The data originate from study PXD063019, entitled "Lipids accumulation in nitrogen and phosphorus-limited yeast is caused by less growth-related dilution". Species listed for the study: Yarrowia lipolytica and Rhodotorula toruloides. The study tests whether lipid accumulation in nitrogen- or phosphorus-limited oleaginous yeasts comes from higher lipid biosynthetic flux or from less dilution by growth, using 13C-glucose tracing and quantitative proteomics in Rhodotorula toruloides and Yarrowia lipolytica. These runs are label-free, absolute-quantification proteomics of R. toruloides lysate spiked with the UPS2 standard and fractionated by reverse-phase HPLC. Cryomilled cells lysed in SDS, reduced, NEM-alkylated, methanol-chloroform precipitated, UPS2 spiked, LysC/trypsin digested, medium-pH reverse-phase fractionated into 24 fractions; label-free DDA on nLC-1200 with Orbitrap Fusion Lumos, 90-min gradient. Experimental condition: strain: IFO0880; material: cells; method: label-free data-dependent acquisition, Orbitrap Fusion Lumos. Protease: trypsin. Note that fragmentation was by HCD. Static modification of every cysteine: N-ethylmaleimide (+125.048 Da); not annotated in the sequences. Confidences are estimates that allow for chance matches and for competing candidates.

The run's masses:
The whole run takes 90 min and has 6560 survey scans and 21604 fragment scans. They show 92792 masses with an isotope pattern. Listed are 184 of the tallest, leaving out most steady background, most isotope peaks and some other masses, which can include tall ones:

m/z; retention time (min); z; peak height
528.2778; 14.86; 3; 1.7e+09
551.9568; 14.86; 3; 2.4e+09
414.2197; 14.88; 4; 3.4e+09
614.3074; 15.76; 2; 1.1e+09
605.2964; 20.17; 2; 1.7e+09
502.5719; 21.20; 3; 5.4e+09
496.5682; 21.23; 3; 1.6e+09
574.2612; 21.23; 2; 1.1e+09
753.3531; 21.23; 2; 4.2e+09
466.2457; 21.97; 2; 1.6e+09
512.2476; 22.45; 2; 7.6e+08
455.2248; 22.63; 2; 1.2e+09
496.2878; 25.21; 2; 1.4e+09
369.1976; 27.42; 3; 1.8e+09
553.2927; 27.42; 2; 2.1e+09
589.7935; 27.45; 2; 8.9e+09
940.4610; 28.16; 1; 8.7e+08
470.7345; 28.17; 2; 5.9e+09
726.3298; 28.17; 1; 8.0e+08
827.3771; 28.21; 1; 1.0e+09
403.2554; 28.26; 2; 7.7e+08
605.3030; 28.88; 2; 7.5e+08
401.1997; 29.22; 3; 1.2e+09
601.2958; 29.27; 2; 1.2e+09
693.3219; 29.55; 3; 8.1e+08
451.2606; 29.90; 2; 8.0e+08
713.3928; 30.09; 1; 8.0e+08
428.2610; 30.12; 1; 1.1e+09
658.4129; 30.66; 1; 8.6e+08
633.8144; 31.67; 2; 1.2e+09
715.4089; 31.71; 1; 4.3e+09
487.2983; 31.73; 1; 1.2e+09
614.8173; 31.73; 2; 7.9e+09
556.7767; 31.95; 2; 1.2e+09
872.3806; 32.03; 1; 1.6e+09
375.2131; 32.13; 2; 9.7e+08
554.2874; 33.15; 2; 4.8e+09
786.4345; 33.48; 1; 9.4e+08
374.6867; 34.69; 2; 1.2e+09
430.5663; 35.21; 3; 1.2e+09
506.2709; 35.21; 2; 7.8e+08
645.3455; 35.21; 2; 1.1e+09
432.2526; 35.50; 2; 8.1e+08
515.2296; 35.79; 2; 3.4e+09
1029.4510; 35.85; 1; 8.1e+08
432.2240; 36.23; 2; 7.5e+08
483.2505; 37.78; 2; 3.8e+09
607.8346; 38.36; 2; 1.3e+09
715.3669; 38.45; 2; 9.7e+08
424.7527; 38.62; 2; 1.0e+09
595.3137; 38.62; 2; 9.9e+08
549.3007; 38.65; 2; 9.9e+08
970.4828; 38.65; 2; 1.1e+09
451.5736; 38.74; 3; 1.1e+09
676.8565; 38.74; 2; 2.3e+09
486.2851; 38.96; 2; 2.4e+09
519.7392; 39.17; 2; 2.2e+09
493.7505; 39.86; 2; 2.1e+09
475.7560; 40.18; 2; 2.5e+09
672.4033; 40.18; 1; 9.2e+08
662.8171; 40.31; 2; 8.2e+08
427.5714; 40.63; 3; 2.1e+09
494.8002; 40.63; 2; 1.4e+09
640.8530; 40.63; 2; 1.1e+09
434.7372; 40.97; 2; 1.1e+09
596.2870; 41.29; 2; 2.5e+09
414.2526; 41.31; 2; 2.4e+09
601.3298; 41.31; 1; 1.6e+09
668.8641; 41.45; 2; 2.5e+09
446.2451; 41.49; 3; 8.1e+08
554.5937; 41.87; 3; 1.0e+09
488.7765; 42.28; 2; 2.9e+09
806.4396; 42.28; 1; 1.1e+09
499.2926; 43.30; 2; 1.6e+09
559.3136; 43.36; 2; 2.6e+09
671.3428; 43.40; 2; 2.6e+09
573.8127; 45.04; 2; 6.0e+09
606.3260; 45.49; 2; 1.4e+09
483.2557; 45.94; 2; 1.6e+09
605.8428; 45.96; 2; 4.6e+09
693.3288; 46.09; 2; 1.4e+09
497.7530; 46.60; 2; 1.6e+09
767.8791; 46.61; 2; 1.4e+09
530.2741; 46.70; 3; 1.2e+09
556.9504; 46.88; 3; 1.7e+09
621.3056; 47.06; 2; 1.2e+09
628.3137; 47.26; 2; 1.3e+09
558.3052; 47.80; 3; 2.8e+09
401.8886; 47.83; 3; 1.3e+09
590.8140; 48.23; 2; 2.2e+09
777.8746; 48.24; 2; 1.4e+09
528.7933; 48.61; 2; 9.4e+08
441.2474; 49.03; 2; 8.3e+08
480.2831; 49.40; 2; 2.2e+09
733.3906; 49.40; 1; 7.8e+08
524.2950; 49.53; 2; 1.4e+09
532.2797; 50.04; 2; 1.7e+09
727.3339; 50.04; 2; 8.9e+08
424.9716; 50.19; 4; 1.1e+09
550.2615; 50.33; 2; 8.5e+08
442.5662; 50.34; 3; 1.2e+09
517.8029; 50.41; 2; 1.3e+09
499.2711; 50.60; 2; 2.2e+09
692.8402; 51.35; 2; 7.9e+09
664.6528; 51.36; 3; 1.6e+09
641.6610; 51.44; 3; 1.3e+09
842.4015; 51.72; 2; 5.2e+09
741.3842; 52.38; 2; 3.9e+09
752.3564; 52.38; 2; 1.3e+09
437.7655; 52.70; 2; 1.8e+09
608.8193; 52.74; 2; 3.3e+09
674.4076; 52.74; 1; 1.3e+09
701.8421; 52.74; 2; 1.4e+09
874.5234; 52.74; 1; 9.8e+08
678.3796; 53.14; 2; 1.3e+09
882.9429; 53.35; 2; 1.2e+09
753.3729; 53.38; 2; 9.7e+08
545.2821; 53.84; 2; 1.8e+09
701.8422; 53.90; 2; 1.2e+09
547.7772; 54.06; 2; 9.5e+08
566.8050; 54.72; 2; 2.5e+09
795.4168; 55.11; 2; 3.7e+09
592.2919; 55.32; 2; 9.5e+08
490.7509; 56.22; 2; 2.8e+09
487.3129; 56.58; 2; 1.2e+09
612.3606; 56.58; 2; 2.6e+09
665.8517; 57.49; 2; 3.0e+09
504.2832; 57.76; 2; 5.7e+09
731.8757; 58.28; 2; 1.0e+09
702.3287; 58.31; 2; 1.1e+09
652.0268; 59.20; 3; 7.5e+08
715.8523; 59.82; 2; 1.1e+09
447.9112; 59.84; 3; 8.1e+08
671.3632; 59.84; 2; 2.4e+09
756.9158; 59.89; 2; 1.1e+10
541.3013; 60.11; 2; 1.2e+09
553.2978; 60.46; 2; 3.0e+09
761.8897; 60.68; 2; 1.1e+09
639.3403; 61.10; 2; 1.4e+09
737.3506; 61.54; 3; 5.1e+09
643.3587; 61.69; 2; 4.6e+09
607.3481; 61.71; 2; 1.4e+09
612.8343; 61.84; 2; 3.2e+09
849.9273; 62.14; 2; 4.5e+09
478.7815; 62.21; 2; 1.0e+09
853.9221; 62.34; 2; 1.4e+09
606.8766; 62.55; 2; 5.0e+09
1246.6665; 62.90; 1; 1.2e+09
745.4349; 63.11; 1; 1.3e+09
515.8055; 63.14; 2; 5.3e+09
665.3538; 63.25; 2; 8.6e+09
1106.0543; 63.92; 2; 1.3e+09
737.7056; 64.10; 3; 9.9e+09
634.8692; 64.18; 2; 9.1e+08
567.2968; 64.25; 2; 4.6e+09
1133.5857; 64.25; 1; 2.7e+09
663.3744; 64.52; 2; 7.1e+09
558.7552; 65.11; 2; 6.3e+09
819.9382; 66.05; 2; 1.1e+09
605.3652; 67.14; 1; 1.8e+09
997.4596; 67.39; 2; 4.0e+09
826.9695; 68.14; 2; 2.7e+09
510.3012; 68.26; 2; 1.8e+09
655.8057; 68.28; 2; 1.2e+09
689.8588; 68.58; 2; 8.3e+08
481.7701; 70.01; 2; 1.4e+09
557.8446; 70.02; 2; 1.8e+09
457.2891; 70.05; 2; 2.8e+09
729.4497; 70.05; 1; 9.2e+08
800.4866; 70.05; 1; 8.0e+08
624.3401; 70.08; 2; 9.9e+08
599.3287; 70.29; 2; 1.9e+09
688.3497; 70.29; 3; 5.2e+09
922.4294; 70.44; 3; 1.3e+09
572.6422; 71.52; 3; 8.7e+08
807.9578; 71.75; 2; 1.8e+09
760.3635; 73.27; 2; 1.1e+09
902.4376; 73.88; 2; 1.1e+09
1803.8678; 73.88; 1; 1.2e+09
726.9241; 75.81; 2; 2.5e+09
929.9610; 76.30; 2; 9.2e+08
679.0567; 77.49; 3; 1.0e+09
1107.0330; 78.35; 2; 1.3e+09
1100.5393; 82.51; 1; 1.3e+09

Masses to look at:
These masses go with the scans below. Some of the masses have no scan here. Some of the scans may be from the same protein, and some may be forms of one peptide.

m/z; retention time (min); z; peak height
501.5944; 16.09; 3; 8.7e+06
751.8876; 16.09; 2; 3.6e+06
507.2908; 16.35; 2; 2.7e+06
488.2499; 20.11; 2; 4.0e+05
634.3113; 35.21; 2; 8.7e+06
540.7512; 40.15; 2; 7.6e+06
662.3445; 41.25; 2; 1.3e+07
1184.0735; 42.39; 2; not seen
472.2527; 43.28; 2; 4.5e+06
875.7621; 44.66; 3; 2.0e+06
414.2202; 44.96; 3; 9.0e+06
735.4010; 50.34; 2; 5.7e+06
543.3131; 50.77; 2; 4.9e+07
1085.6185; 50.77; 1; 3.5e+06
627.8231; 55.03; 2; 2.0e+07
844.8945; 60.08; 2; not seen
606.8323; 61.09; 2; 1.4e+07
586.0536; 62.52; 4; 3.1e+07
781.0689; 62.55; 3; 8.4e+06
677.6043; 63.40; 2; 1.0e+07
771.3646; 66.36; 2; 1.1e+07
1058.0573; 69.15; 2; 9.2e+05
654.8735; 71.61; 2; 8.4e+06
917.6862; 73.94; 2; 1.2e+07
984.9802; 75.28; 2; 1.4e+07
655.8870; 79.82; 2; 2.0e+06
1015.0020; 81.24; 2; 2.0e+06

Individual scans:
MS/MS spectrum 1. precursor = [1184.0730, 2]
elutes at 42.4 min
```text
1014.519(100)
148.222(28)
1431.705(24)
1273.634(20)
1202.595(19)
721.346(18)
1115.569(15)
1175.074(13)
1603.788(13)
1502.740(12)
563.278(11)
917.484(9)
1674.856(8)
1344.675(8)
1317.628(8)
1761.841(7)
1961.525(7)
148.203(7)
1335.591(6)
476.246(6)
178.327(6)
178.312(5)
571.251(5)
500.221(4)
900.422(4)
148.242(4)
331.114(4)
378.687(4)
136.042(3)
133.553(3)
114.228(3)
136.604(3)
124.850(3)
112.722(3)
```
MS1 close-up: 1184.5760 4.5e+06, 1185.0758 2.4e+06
Identified fragments: y_4 = 476.246, y_5 = 563.278, y_7 = 721.346, y_10 = 1014.519, y_11 = 1115.569, prec-H2O²⁺ = 1175.074, y_12 = 1202.595, y_13 = 1273.634, y_14 = 1344.675, y_15 = 1431.705, y_16 = 1502.740, y_17 = 1603.788, y_19 = 1761.841
Proposed peptide: QFASTASATASAASTPPVSASTNNK - very strong

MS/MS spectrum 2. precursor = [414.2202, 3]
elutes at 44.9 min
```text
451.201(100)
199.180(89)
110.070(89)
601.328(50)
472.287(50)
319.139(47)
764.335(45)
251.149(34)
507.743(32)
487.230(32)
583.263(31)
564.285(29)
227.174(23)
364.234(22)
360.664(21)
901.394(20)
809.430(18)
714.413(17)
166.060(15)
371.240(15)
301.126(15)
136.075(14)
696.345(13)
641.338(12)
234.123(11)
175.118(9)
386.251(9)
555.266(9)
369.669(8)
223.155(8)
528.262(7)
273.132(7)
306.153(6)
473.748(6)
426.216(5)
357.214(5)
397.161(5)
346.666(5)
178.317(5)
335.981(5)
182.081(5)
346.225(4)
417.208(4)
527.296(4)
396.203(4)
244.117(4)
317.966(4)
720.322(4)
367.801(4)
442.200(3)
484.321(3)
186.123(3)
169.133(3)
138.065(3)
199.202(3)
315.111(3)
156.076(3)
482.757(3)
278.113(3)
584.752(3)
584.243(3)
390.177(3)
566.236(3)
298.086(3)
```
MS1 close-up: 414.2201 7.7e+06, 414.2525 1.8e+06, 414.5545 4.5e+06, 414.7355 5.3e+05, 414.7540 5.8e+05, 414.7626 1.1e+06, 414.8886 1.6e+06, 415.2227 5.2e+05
Identified fragments: H immonium = 110.070, Y immonium = 136.075, y_1 = 182.081, a_2 = 199.180, int IH-CO = 223.155, b_2 = 227.174, y_4²⁺ = 244.117, int IH = 251.149, int YN = 278.113, y_2-H2O = 301.126, int PAH = 306.153, y_2 = 319.139, int LIH = 364.234, y_3 = 390.177, y_7²⁺ = 451.201, y_4 = 487.230, y_8²⁺ = 507.743, int LIHY = 527.296, y_9²⁺ = 564.285, y_5-NH3 = 584.243, y_6 = 764.335, y_7 = 901.394
Proposed peptide: ILIHYNPAHY - very strong

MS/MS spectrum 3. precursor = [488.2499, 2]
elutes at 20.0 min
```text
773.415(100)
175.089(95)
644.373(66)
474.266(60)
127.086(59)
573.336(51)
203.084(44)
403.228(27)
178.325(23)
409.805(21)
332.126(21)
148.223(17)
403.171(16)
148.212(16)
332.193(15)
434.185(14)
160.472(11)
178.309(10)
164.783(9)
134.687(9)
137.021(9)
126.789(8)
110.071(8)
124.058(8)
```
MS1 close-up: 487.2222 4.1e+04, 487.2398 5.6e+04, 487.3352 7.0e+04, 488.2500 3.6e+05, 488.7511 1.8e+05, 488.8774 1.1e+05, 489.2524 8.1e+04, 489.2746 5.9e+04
Identified fragments: a_2 = 175.089, b_2 = 203.084, b_3 = 332.126, y_6 = 644.373, y_7 = 773.415
Proposed peptide: MAEVDAALR - very weak

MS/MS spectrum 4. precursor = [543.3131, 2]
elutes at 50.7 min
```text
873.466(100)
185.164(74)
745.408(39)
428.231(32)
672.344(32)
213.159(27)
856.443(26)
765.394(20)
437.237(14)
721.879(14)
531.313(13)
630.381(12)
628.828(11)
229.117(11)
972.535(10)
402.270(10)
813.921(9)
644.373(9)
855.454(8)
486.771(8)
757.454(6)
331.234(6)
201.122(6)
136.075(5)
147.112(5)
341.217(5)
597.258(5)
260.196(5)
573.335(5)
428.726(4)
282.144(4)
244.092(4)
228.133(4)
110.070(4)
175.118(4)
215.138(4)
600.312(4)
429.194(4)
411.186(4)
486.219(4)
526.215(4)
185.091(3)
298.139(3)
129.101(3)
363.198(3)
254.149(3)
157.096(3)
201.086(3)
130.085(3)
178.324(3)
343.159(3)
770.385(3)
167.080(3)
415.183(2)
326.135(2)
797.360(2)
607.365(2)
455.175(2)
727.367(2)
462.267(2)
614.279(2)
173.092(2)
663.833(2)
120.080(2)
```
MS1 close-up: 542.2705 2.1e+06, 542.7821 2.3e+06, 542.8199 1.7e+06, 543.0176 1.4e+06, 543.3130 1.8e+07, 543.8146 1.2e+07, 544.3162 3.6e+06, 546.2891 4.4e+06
Identified fragments: y_1-H2O = 129.101, y_1-NH3 = 130.085, y_1 = 147.112, int EA-CO = 173.092, a_2 = 185.164, int EA = 201.086, int VE-CO = 201.122, b_2 = 213.159, int VQ = 228.133, int VE = 229.117, int QD = 244.092, y_2 = 260.196, y_3 = 331.234, b_3 = 341.217, int VQD = 343.159, y_4 = 402.270, int DVEA = 415.183, y_8-H2O²⁺ = 428.231, y_8-NH3²⁺ = 428.726, y_8²⁺ = 437.237, y_9²⁺ = 486.771, y_5 = 531.313, y_6 = 630.381, y_7 = 745.408, y_8-H2O = 855.454, y_8-NH3 = 856.443, y_8 = 873.466, y_9 = 972.535
Proposed peptide: LVQDVEAALK - very strong

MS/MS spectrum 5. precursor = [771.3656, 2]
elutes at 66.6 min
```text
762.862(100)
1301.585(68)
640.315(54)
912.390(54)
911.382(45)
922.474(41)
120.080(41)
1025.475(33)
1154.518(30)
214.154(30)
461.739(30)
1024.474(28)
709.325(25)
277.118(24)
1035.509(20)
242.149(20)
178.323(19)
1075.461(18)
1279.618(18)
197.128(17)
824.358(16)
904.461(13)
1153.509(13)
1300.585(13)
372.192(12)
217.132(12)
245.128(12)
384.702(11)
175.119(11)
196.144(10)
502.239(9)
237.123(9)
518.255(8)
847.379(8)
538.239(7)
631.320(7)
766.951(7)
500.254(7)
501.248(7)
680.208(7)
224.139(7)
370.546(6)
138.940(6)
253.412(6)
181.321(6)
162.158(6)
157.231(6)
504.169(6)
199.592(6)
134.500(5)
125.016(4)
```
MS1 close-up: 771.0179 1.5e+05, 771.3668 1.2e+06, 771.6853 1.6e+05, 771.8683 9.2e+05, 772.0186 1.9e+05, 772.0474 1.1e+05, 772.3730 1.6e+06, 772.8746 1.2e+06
Identified fragments: F immonium = 120.080, y_1 = 175.119, a_2 = 214.154, b_2-H2O = 224.139, b_2 = 242.149, b_3-NH3 = 372.192, b_4-H2O = 500.254, b_4 = 518.255, y_6 = 709.325, y_7 = 824.358, y_8 = 911.382, y_9 = 1024.474, y_9 13C = 1025.475, y_10 = 1153.509, y_11 = 1300.585
Proposed peptide: QLFELSDGSFNER - very strong

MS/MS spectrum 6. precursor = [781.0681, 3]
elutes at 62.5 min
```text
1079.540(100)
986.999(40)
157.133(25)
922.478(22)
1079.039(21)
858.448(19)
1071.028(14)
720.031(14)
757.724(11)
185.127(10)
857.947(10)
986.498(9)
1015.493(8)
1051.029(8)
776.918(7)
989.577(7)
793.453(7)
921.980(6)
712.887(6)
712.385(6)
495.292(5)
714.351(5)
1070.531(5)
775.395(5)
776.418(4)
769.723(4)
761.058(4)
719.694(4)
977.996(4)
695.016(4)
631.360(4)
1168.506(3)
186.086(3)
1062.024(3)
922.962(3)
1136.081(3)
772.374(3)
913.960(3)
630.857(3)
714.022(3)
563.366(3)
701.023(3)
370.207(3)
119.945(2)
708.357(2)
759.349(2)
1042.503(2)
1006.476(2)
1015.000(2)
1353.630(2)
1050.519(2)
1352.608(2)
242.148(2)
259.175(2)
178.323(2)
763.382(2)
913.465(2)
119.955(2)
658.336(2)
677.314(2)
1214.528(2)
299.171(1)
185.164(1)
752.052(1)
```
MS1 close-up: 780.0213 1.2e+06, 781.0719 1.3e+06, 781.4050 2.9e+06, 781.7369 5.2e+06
Identified fragments: a_2 = 157.133, b_2 = 185.127, b_3 = 242.148, int LGQ = 299.171, b_4 = 370.207, y_8²⁺ = 495.292, y_4 = 563.366, y_10²⁺ = 630.857, y_10²⁺ 13C = 631.360, y_11²⁺ = 712.385, y_11²⁺ 13C = 712.887, y_17³⁺ = 719.694, prec-NH3³⁺ = 775.395, y_12²⁺ = 776.418, y_12²⁺ 13C = 776.918, y_6 = 793.453, y_13²⁺ = 857.947, y_13²⁺ 13C = 858.448, y_14-NH3²⁺ = 913.465, y_14-NH3²⁺ 13C = 913.960, y_14²⁺ = 921.980, y_15-NH3²⁺ = 977.996, y_15²⁺ = 986.498, y_8 = 989.577, y_16²⁺ = 1050.519, y_17-NH3²⁺ = 1070.531, y_17²⁺ = 1079.039, b_11 = 1352.608
Proposed peptide: ALGQEQYQYRDPVTEFLRK - weak; else AIGQEQYQYRDPVTEFLRK - weak

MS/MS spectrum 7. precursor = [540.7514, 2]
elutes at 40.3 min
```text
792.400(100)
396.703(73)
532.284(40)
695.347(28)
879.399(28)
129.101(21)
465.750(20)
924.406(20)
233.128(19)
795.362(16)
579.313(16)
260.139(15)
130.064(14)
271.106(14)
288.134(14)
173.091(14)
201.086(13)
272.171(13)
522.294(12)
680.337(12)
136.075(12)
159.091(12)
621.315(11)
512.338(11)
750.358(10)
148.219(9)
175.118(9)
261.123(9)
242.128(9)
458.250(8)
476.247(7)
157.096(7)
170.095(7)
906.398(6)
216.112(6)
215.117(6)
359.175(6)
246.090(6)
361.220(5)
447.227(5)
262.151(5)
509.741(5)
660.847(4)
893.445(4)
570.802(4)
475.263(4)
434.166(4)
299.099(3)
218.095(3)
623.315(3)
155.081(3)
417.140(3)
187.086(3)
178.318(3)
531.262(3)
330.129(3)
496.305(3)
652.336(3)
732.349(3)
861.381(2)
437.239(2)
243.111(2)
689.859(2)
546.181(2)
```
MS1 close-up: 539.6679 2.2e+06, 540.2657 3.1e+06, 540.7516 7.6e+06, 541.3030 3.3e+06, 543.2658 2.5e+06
Identified fragments: a_2 = 129.101, b_2 = 157.096, y_1 = 175.118, y_2 = 262.151, y_3 = 361.220, y_4 = 476.247, y_5 = 623.315, y_6 = 680.337, y_7 = 795.362, y_8 = 924.406
Proposed peptide: GVEDGFDVSR - strong

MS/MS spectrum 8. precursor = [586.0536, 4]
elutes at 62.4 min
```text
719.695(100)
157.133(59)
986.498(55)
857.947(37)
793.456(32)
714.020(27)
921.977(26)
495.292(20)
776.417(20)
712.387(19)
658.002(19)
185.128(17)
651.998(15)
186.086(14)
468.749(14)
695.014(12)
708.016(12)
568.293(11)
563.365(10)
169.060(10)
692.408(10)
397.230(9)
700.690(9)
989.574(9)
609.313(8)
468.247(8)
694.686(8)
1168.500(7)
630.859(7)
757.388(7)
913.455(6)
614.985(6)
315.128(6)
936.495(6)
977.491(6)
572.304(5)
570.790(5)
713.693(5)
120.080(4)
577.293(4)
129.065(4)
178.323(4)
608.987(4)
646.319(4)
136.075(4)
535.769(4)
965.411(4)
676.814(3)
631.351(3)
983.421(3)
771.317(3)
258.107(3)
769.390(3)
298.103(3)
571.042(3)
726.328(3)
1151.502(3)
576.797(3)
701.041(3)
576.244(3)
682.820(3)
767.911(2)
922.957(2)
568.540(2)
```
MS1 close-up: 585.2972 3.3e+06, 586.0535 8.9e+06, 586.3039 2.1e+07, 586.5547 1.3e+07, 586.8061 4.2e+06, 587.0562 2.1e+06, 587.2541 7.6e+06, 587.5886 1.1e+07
Identified fragments: F immonium = 120.080, Y immonium = 136.075, a_2 = 157.133, b_2 = 185.128, int GQ = 186.086, int QE = 258.107, int GQE = 315.128, y_6²⁺ = 397.230, y_8²⁺ = 495.292, y_4 = 563.365, y_18⁴⁺ = 568.293, y_18⁴⁺ 13C = 568.540, y_13³⁺ = 572.304, y_14³⁺ = 614.985, y_10²⁺ = 630.859, y_15³⁺ = 658.002, b_11²⁺ = 676.814, y_5 = 692.408, y_16³⁺ = 700.690, y_11²⁺ = 712.387, y_17³⁺ = 719.695, y_18³⁺ = 757.388, y_12-NH3²⁺ = 767.911, y_12²⁺ = 776.417, y_6 = 793.456, y_13²⁺ = 857.947, y_14-NH3²⁺ = 913.455, y_14²⁺ = 921.977, y_15-H2O²⁺ = 977.491, y_15²⁺ = 986.498, y_8 = 989.574
Proposed peptide: ALGQEQYQYRDPVTEFLRK - weak; else AIGQEQYQYRDPVTEFLRK - weak

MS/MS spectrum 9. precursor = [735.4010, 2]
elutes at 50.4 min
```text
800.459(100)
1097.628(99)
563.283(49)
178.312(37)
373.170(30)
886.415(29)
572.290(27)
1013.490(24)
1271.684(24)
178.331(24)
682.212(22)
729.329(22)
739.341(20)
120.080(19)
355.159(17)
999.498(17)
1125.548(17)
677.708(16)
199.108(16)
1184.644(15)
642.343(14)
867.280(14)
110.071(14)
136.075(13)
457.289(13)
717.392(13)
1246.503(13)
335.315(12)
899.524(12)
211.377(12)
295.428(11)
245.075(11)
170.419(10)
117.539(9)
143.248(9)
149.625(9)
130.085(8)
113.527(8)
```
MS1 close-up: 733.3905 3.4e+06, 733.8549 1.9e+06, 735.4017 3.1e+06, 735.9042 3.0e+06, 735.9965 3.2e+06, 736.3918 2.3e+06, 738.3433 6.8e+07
Identified fragments: b_2 = 199.108, b_4-H2O = 355.159, b_4 = 373.170, y_8 = 800.459, y_9 = 899.524, y_11 = 1097.628, y_12 = 1184.644, y_13 = 1271.684
Proposed peptide: TPSSPTVPIAASVSR - strong

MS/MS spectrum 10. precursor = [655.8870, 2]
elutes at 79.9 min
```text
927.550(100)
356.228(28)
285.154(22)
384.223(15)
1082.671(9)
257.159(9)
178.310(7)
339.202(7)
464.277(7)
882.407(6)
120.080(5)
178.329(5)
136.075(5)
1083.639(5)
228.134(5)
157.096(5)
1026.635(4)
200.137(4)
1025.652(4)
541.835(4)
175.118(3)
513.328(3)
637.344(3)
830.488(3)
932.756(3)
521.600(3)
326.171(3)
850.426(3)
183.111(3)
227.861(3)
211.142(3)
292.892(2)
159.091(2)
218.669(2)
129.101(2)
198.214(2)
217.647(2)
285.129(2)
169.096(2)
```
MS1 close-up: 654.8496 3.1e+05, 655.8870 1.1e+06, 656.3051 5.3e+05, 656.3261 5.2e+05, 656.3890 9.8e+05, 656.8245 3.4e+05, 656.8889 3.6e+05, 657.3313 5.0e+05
Identified fragments: a_2 = 129.101, b_2 = 157.096, a_3 = 200.137, b_3 = 228.134, a_4 = 257.159, b_4 = 285.154, int PDI = 326.171, a_5 = 356.228, b_5 = 384.223, y_9²⁺ = 464.277, y_8 = 830.488, y_9 = 927.550, y_11 = 1083.639
Proposed peptide: VGAGVPDIVSVLGK - strong

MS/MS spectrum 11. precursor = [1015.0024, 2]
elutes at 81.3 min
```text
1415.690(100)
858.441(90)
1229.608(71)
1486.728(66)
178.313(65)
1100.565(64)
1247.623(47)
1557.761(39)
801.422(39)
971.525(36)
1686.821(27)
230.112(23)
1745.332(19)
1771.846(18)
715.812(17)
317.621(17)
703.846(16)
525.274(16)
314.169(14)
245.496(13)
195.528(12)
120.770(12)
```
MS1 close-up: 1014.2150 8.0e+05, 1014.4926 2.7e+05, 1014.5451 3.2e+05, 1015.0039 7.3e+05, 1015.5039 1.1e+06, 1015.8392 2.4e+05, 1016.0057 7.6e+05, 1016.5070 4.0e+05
Identified fragments: b_3 = 230.112, int ALE = 314.169, y_7 = 801.422, y_8 = 858.441, y_9 = 971.525, y_10 = 1100.565, y_11 = 1229.608, y_12 = 1415.690, y_13 = 1486.728, y_14 = 1557.761
Proposed peptide: SAALEAAWEELGGQEQALR - very strong

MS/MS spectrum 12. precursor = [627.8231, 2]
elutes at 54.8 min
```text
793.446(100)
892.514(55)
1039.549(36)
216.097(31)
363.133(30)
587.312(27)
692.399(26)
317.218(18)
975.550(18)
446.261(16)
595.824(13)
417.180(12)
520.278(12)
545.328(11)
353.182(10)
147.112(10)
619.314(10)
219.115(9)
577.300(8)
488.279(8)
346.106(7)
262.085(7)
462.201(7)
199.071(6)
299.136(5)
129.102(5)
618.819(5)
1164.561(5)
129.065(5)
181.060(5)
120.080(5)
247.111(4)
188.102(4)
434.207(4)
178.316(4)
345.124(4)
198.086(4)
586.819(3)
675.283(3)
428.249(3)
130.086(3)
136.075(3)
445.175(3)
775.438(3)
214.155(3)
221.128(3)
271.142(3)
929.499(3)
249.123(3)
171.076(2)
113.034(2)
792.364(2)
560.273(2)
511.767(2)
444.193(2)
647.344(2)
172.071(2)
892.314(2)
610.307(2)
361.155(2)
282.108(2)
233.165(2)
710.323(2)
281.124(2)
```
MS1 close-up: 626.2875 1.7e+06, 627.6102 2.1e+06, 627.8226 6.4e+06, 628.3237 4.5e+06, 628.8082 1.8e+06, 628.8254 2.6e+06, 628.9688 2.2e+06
Identified fragments: F immonium = 120.080, y_1-H2O = 129.102, y_1-NH3 = 130.086, y_1 = 147.112, a_2 = 188.102, b_2-H2O = 198.086, b_2-NH3 = 199.071, b_2 = 216.097, int M[Oxidation]V-CO = 219.115, int TF-CO = 221.128, int M[Oxidation]V = 247.111, int TF = 249.123, int NM[Oxidation] = 262.085, b_3-CH4SO = 299.136, y_3 = 317.218, b_3-H2O = 345.124, b_3-NH3 = 346.106, int NM[Oxidation]V = 361.155, b_3 = 363.133, y_4-H2O = 428.249, a_4 = 434.207, b_4-H2O = 444.193, b_4-NH3 = 445.175, y_4 = 446.261, b_4 = 462.201, y_9-CH4SO²⁺ = 488.279, y_9-NH3²⁺ = 511.767, y_9²⁺ = 520.278, y_5 = 545.328, y_10²⁺ = 577.300, prec-CH4SO²⁺ = 595.824, prec-H2O²⁺ = 618.819, prec-NH3²⁺ = 619.314, y_6 = 692.399, b_6 = 710.323, y_7-H2O = 775.438, b_7-NH3 = 792.364, y_7 = 793.446, y_8 = 892.514, y_9-CH4SO = 975.550, y_9 = 1039.549
Proposed peptide: TNM[Oxidation]VTFVEGLK - very strong

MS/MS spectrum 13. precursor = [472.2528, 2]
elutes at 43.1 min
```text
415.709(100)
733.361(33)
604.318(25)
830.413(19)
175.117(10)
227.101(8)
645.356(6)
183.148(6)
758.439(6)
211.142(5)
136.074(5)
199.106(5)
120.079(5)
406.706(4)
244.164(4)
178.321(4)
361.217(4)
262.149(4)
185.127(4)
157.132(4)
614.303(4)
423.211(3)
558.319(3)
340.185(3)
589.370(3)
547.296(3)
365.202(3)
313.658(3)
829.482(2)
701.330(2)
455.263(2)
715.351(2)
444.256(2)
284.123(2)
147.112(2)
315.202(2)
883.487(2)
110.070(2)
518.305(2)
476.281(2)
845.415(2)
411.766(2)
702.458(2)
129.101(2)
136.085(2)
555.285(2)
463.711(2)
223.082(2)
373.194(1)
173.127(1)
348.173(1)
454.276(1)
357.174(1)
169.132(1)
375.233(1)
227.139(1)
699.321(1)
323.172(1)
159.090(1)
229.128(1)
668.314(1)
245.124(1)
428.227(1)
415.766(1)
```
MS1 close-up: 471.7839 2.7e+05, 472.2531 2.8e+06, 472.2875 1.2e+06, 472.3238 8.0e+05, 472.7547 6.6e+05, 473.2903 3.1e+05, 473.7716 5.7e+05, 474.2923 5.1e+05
Identified fragments: W immonium = 159.090, y_1 = 175.117, a_2 = 183.148, int PE-CO = 199.106, b_2 = 211.142, int PE = 227.101, y_2-NH3 = 245.124, y_2 = 262.149, int PEG = 284.123, b_3 = 340.185, y_3 = 361.217, y_7-H2O²⁺ = 406.706, y_7²⁺ = 415.709, y_4 = 547.296, y_5 = 604.318, y_6-H2O = 715.351, y_6 = 733.361, y_7 = 830.413
Proposed peptide: LPEGWVSR - very strong

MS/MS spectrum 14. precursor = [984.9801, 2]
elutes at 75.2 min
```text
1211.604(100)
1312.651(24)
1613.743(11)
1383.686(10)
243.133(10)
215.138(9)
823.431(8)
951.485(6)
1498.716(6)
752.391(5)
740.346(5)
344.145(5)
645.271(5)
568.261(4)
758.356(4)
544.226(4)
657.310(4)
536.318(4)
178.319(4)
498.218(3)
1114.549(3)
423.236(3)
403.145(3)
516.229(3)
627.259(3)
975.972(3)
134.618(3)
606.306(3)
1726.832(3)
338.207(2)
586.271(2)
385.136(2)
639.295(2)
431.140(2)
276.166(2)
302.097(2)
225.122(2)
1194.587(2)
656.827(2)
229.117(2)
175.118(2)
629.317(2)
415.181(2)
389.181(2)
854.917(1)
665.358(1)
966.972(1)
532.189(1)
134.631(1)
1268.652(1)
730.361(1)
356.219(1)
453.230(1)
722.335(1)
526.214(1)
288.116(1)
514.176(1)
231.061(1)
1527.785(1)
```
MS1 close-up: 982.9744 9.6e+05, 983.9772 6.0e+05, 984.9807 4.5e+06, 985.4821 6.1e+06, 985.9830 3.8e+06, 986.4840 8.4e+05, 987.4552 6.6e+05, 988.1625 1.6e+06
Identified fragments: y_1 = 175.118, a_2 = 215.138, b_2-H2O = 225.122, int ID = 229.117, int DD = 231.061, b_2 = 243.133, y_2 = 276.166, int DAT = 288.116, int DDA = 302.097, b_3-H2O = 338.207, int IDD = 344.145, b_3 = 356.219, int PYQ = 389.181, int DDAT = 403.145, int IDDA = 415.181, y_3 = 423.236, b_4-H2O = 453.230, y_4 = 536.318, b_5-H2O = 568.261, b_5 = 586.271, y_10²⁺ = 606.306, a_6 = 629.317, b_6-H2O = 639.295, y_11²⁺ = 656.827, b_6 = 657.310, y_5 = 665.358, a_7 = 730.361, b_7-H2O = 740.346, y_6 = 752.391, b_7 = 758.356, y_7 = 823.431, y_15-H2O²⁺ = 854.917, y_8 = 951.485, prec-H2O²⁺ = 975.972, y_9 = 1114.549, y_10-NH3 = 1194.587, y_10 = 1211.604, y_11 = 1312.651, y_12 = 1383.686, y_13 = 1498.716, y_14 = 1613.743, y_15 = 1726.832
Proposed peptide: EIIDDATPYQASELFTR - very strong

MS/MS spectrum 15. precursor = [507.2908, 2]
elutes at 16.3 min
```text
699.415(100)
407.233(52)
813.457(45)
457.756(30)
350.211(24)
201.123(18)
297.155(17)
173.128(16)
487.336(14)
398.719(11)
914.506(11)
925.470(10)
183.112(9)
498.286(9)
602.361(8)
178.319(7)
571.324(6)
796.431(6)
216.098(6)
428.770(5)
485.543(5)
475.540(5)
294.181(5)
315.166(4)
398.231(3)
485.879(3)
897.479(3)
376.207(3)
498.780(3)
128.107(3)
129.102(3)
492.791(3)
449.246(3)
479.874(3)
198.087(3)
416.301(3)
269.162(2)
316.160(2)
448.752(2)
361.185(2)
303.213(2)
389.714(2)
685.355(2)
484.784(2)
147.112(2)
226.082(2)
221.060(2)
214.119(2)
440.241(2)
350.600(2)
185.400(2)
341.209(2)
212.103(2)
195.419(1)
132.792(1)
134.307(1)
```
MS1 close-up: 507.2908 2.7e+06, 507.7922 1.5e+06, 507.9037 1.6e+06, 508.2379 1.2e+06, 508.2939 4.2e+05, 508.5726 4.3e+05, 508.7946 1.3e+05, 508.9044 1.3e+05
Identified fragments: y_1-H2O = 129.102, y_1 = 147.112, a_2 = 173.128, b_2-H2O = 183.112, int TN-H2O = 198.087, b_2 = 201.123, int NP = 212.103, int TN = 216.098, b_3-H2O = 297.155, y_2 = 303.213, b_3 = 315.166, y_6-H2O²⁺ = 341.209, y_6²⁺ = 350.211, y_7-H2O²⁺ = 398.231, y_7-NH3²⁺ = 398.719, y_7²⁺ = 407.233, y_3 = 416.301, y_8-H2O²⁺ = 448.752, y_8-NH3²⁺ = 449.246, y_8²⁺ = 457.756, y_4 = 487.336, prec-H2O²⁺ = 498.286, prec-NH3²⁺ = 498.780, y_5 = 602.361, y_6 = 699.415, y_7-NH3 = 796.431, y_7 = 813.457, y_8-NH3 = 897.479, y_8 = 914.506
Proposed peptide: VTNPDAIRK - very strong

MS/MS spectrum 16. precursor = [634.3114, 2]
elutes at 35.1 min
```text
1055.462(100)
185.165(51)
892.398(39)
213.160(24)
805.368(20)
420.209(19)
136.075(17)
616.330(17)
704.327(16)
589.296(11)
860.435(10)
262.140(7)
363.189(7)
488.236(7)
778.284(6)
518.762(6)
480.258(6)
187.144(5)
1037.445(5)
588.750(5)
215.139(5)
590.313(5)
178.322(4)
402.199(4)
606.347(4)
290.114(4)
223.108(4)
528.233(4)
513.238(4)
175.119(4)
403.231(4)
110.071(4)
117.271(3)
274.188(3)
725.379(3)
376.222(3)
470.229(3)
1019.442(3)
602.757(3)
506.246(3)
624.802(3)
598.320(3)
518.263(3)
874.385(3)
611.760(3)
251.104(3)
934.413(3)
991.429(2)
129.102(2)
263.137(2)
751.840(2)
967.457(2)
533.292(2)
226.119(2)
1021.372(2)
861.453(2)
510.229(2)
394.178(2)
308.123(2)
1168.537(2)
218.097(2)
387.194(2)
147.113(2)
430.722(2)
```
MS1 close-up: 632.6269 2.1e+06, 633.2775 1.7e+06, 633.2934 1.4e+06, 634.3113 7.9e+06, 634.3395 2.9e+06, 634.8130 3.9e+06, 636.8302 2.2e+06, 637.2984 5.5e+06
Identified fragments: Y immonium = 136.075, y_1 = 175.119, a_2 = 185.165, b_2 = 213.160, int YS-CO = 223.108, int YS = 251.104, y_2 = 274.188, b_3 = 376.222, y_7-H2O²⁺ = 394.178, y_3 = 403.231, y_4 = 518.263, y_9²⁺ = 528.233, y_5 = 589.296, y_6 = 704.327, y_7 = 805.368, y_8-H2O = 874.385, y_8 = 892.398, y_9-H2O = 1037.445, y_9 = 1055.462, y_10 = 1168.537
Proposed peptide: VIYSTDADEVR - very strong

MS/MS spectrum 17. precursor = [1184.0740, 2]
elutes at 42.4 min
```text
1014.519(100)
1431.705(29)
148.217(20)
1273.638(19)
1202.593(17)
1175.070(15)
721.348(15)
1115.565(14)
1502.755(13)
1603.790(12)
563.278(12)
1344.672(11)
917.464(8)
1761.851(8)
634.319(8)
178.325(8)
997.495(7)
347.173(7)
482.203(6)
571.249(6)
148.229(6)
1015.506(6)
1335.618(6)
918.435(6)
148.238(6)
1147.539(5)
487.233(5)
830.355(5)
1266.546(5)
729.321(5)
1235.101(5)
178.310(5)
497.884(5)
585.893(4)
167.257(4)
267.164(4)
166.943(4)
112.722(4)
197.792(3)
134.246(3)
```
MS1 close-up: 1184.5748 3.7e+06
Same precursor as scan 1 and at about the same time. Shared peaks include scan 1's y_11, y_12, y_13, y_14, y_15, y_16, y_17 and y_19.
Identified fragments: b_3 = 347.173, y_5 = 563.278, y_6 = 634.319, y_7 = 721.348, y_9 = 917.464, b_10-H2O = 918.435, y_10-NH3 = 997.495, y_10 = 1014.519, y_11 = 1115.565, b_13-H2O = 1147.539, prec-H2O²⁺ = 1175.070, y_12 = 1202.593, y_13 = 1273.638, b_15-H2O = 1335.618, y_14 = 1344.672, y_15 = 1431.705, y_16 = 1502.755, y_17 = 1603.790, y_19 = 1761.851
Proposed peptide: QFASTASATASAASTPPVSASTNNK - very strong

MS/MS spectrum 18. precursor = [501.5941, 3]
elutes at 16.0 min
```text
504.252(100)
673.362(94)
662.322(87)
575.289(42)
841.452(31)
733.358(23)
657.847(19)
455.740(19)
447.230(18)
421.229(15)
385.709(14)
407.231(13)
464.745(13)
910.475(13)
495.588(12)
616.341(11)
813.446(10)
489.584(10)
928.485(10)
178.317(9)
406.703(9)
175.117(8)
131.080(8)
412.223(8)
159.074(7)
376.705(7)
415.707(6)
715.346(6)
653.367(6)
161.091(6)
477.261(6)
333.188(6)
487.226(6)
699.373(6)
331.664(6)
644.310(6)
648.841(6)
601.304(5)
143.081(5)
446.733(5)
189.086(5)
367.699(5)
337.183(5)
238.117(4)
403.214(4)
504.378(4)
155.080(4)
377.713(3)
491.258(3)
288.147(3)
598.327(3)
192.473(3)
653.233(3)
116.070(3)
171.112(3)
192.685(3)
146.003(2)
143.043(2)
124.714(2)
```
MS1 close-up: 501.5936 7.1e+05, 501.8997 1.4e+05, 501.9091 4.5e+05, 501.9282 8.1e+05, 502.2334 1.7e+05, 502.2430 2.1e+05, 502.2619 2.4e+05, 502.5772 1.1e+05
Identified fragments: int SA-CO = 131.080, int GP = 155.080, int SA = 159.074, a_2 = 161.091, y_1 = 175.117, b_2 = 189.086, y_6²⁺ = 288.147, y_7²⁺ = 331.664, y_3 = 333.188, b_7²⁺ = 337.183, b_8-H2O²⁺ = 376.705, b_8²⁺ = 385.709, y_9-H2O²⁺ = 406.703, b_9-H2O²⁺ = 412.223, y_9²⁺ = 415.707, b_9²⁺ = 421.229, y_4 = 447.230, b_10-H2O²⁺ = 455.740, b_10²⁺ = 464.745, y_5-NH3 = 487.226, b_11-H2O²⁺ = 491.258, prec-H2O³⁺ = 495.588, y_5 = 504.252, y_6 = 575.289, b_6-H2O = 598.327, y_13²⁺ = 601.304, b_6 = 616.341, y_7-H2O = 644.310, y_14-H2O²⁺ = 648.841, y_14²⁺ = 657.847, y_7 = 662.322, b_7 = 673.362, y_8-H2O = 715.346, y_8 = 733.358, b_9 = 841.452, b_10-H2O = 910.475, b_10 = 928.485
Proposed peptide: STLRSAGPASAGNSAR - very strong

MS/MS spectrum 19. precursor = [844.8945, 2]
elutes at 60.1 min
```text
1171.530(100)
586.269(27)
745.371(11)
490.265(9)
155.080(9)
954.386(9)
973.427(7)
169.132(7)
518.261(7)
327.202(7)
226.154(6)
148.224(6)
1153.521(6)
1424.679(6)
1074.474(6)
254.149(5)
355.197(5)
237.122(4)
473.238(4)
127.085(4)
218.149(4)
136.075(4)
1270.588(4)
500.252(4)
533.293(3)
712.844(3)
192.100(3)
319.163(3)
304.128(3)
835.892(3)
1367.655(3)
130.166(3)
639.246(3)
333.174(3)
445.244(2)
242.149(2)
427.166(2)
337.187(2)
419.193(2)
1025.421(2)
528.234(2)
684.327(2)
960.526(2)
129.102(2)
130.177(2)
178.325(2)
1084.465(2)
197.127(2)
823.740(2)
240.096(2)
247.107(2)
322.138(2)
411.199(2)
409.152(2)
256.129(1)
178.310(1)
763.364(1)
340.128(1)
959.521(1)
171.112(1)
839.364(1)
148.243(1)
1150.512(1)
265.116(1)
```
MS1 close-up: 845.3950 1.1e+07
Identified fragments: int GP-CO = 127.085, y_1-H2O = 129.102, Y immonium = 136.075, int GP = 155.080, int PV-CO = 169.132, int PV = 197.127, y_2 = 218.149, a_2 = 237.122, b_2-H2O = 247.107, int GPV = 254.149, int TGP = 256.129, b_2 = 265.116, b_3-H2O = 304.128, b_3 = 322.138, y_3 = 333.174, int TGPV = 355.197, int PTC-H2O = 409.152, b_4 = 419.193, int PTC = 427.166, a_5 = 490.265, b_5-H2O = 500.252, b_5 = 518.261, y_5 = 533.293, y_10²⁺ = 586.269, int PTCPD = 639.246, y_12²⁺ = 684.327, y_13²⁺ = 712.844, y_7 = 745.371, y_14²⁺ = 763.364, prec-H2O²⁺ = 835.892, y_8 = 973.427, y_9 = 1074.474, y_10-H2O = 1153.521, y_10 = 1171.530, y_11 = 1270.588, y_12 = 1367.655, y_13 = 1424.679
Proposed peptide: YTGPVPTCPDSLDAK - very strong

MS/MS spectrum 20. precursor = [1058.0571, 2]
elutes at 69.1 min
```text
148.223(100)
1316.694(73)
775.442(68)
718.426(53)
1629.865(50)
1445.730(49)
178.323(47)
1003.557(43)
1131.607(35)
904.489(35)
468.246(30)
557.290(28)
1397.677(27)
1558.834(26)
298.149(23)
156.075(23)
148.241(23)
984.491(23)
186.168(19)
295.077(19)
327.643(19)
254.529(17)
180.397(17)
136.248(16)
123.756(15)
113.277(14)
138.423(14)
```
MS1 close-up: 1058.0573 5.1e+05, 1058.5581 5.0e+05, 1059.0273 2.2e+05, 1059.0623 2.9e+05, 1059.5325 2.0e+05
Identified fragments: y_1 = 156.075, y_3 = 298.149, b_5-H2O = 468.246, b_6 = 557.290, y_7 = 718.426, y_8 = 775.442, y_9 = 904.489, b_10 = 984.491, y_10 = 1003.557, y_11 = 1131.607, y_13 = 1316.694, b_14 = 1397.677, y_14 = 1445.730, y_15 = 1558.834, y_16 = 1629.865
Proposed peptide: TPTSVALENAQVEGPPIIAAH - very strong

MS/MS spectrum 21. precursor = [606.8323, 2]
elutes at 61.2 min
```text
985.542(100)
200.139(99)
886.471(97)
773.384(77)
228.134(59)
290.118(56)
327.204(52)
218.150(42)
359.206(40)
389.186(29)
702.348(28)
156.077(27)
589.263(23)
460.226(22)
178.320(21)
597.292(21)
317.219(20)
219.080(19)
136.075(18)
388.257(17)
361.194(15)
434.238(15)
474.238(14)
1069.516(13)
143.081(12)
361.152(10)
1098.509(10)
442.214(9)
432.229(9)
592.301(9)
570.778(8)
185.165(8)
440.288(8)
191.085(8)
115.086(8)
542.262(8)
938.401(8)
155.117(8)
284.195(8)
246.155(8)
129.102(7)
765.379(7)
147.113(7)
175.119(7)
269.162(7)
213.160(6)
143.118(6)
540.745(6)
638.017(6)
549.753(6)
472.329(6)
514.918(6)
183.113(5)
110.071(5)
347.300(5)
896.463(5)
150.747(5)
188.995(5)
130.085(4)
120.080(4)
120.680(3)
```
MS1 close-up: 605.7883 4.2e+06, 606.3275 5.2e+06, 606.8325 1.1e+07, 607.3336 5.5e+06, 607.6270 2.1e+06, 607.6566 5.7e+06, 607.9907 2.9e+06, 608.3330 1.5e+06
Identified fragments: y_1 = 175.119, int IV-CO = 185.165, a_2 = 200.139, int IV = 213.160, b_2 = 228.134, b_3 = 327.204, y_3 = 359.206, b_4 = 440.288, y_4 = 474.238, y_5 = 589.263, y_6 = 702.348, y_7 = 773.384, y_8 = 886.471, y_9 = 985.542
Proposed peptide: NIVLALDDPSR - very strong

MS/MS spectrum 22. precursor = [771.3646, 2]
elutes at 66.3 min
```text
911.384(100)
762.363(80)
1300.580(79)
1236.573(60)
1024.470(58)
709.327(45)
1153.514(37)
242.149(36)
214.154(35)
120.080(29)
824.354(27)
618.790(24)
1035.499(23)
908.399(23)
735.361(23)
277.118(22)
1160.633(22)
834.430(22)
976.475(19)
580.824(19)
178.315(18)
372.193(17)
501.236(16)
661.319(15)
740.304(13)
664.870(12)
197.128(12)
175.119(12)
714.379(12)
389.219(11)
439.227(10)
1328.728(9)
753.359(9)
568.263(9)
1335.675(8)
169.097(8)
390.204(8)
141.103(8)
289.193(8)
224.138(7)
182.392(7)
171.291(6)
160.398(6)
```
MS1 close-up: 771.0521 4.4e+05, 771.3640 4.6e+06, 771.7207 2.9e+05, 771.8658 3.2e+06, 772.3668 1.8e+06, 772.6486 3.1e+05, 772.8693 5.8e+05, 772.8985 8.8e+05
Same precursor as scan 5 and at about the same time. The peaks in common include scan 5's b_2, y_1, y_6, y_7, y_8, y_9, y_10 and y_11.
Identified fragments: F immonium = 120.080, y_1 = 175.119, a_2 = 214.154, b_2-H2O = 224.138, b_2 = 242.149, int FE = 277.118, b_3-NH3 = 372.193, b_3 = 389.219, int LFE = 390.204, b_4-NH3 = 501.236, y_6 = 709.327, prec-H2O²⁺ = 762.363, y_7 = 824.354, y_8 = 911.384, y_9 = 1024.470, y_10 = 1153.514, y_11 = 1300.580
Proposed peptide: QLFELSDGSFNER - very strong

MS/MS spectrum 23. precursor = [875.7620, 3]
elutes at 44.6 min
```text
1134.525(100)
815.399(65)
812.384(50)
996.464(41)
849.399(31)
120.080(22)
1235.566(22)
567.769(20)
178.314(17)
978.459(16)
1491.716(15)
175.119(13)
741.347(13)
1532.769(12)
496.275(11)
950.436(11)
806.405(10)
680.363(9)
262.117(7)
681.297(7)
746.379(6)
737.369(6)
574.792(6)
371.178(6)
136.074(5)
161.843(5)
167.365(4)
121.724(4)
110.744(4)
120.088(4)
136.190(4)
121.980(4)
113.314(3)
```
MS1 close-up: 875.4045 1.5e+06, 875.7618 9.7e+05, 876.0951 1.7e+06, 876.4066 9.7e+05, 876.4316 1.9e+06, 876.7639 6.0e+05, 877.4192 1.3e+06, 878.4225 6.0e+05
Identified fragments: y_1 = 175.119, b_8²⁺ = 371.178, int PPSLT = 496.275, y_12²⁺ = 567.769, y_7 = 681.297, b_16-H2O²⁺ = 737.369, b_8 = 741.347, b_16²⁺ = 746.379, y_17-H2O²⁺ = 806.405, b_9 = 812.384, y_17²⁺ = 815.399, y_9 = 849.399, y_10 = 950.436, b_11-H2O = 978.459, b_11 = 996.464, y_12 = 1134.525, y_13 = 1235.566, b_16 = 1491.716, y_16 = 1532.769
Proposed peptide: HASISSSAAPSPPSLTPSTPASSSASSR - strong

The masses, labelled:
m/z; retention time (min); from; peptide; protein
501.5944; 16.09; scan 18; STLRSAGPASAGNSAR; Eukaryotic translation initiation factor 3 subunit E (A0A0K3CI66)
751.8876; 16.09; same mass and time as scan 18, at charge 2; STLRSAGPASAGNSAR; Eukaryotic translation initiation factor 3 subunit E (A0A0K3CI66)
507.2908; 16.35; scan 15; VTNPDAIRK; Zeta toxin domain-containing protein (A0A0K3CE01)
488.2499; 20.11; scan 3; MAEVDAALR (only a guess); a variant or close relative of BCS1 N terminal-domain containing protein (A0A0K3CGN4), if the peptide is right
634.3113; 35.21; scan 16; VIYSTDADEVR; BY PROTMAP: gi|472586359|gb|EMS23887.1| 3'-5' exonuclease [Rhodosporidium toruloides NP11] gi|647397553|emb|CDR40663.1| RHTO0S05e05996g1_1 [Rhodosporidium toruloides] (A0A0K3CN08)
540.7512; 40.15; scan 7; GVEDGFDVSR; BY PROTMAP: gi|472586359|gb|EMS23887.1| 3'-5' exonuclease [Rhodosporidium toruloides NP11] gi|647397553|emb|CDR40663.1| RHTO0S05e05996g1_1 [Rhodosporidium toruloides] (A0A0K3CN08)
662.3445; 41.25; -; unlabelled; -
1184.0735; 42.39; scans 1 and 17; QFASTASATASAASTPPVSASTNNK; WW domain-containing protein (A0A2T0AE31)
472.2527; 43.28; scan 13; LPEGWVSR; WW domain-containing protein (A0A2T0AE31)
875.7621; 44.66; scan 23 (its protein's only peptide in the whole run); HASISSSAAPSPPSLTPSTPASSSASSR; FGENESH: predicted gene_12.1 protein (A0A0K3CND5) (rests on one peptide)
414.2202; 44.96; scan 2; ILIHYNPAHY; Protein farnesyltransferase/geranylgeranyltransferase type-1 subunit alpha (A0A0K3C8X1)
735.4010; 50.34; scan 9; TPSSPTVPIAASVSR; BY PROTMAP: gi|472586359|gb|EMS23887.1| 3'-5' exonuclease [Rhodosporidium toruloides NP11] gi|647397553|emb|CDR40663.1| RHTO0S05e05996g1_1 [Rhodosporidium toruloides] (A0A0K3CN08)
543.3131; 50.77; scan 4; LVQDVEAALK; BCS1 N terminal-domain containing protein (A0A0K3CGN4)
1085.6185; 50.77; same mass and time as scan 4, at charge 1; LVQDVEAALK; BCS1 N terminal-domain containing protein (A0A0K3CGN4)
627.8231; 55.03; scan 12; TNM[Oxidation]VTFVEGLK; Eukaryotic translation initiation factor 3 subunit E (A0A0K3CI66)
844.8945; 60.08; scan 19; YTGPVPTCPDSLDAK; Zeta toxin domain-containing protein (A0A0K3CE01)
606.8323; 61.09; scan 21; NIVLALDDPSR; Protein farnesyltransferase/geranylgeranyltransferase type-1 subunit alpha (A0A0K3C8X1)
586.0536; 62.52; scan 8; ALGQEQYQYRDPVTEFLRK (I or L uncertain); Eukaryotic translation initiation factor 3 subunit E (A0A0K3CI66)
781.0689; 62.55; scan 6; ALGQEQYQYRDPVTEFLRK (I or L uncertain); Eukaryotic translation initiation factor 3 subunit E (A0A0K3CI66)
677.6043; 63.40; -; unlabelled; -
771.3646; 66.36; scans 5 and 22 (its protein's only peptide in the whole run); QLFELSDGSFNER; Hemerythrin-like domain-containing protein (A0A2T0A7L6) (rests on one peptide)
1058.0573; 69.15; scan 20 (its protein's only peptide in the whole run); TPTSVALENAQVEGPPIIAAH; BY PROTMAP: gi|472587033|gb|EMS24532.1| vacuolar sorting protein, Vps52/Sac2 family protein [Rhodosporidium toruloides NP11] gi|647394782|emb|CDR36016.1| RHTO0S01e12332g1_1 [Rhodosporidium toruloides] (A0A0K3C9Y3) (rests on one peptide)
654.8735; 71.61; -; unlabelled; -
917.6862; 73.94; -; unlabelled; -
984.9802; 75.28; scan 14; EIIDDATPYQASELFTR; BCS1 N terminal-domain containing protein (A0A0K3CGN4)
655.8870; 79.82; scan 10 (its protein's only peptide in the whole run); VGAGVPDIVSVLGK; Glutamate--tRNA ligase, mitochondrial (A0A0K3CFM2) (rests on one peptide)
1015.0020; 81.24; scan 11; SAALEAAWEELGGQEQALR; Zeta toxin domain-containing protein (A0A0K3CE01)

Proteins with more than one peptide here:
- Scans 1, 13 and 17: 2 peptides of WW domain-containing protein (AAT19DRAFT_13293, A0A2T0AE31). These scans cover residues 78-102 and 115-122 of its 959 residues.
- Scans 2 and 21: 2 peptides of Protein farnesyltransferase/geranylgeranyltransferase type-1 subunit alpha (FGENESH: predicted gene_2.132, A0A0K3C8X1). These scans cover residues 70-79 and 122-132 of its 367 residues.
- Scans 4 and 14: 2 peptides of BCS1 N terminal-domain containing protein (FGENESH: predicted gene_3.623, A0A0K3CGN4). These scans cover residues 418-434 and 454-463 of its 518 residues. Scan 3 may belong here too.
- Scans 6, 8, 12 and 18: 3 peptides of Eukaryotic translation initiation factor 3 subunit E (FGENESH: predicted gene_5.312, A0A0K3CI66). These scans cover residues 847-857, 1071-1086 and 1097-1115 of its 1306 residues.
- Scans 7, 9 and 16: 3 peptides of BY PROTMAP: gi|472586359|gb|EMS23887.1| 3'-5' exonuclease [Rhodosporidium toruloides NP11] gi|647397553|emb|CDR40663.1| RHTO0S05e05996g1_1 [Rhodosporidium toruloides] (FGENESH: predicted gene_12.103, A0A0K3CN08). These scans cover residues 250-264, 438-448 and 714-723 of its 762 residues.
- Scans 11, 15 and 19: 3 peptides of Zeta toxin domain-containing protein (FGENESH: predicted gene_5.564, A0A0K3CE01). These scans cover residues 8-22, 41-59 and 311-319 of its 445 residues.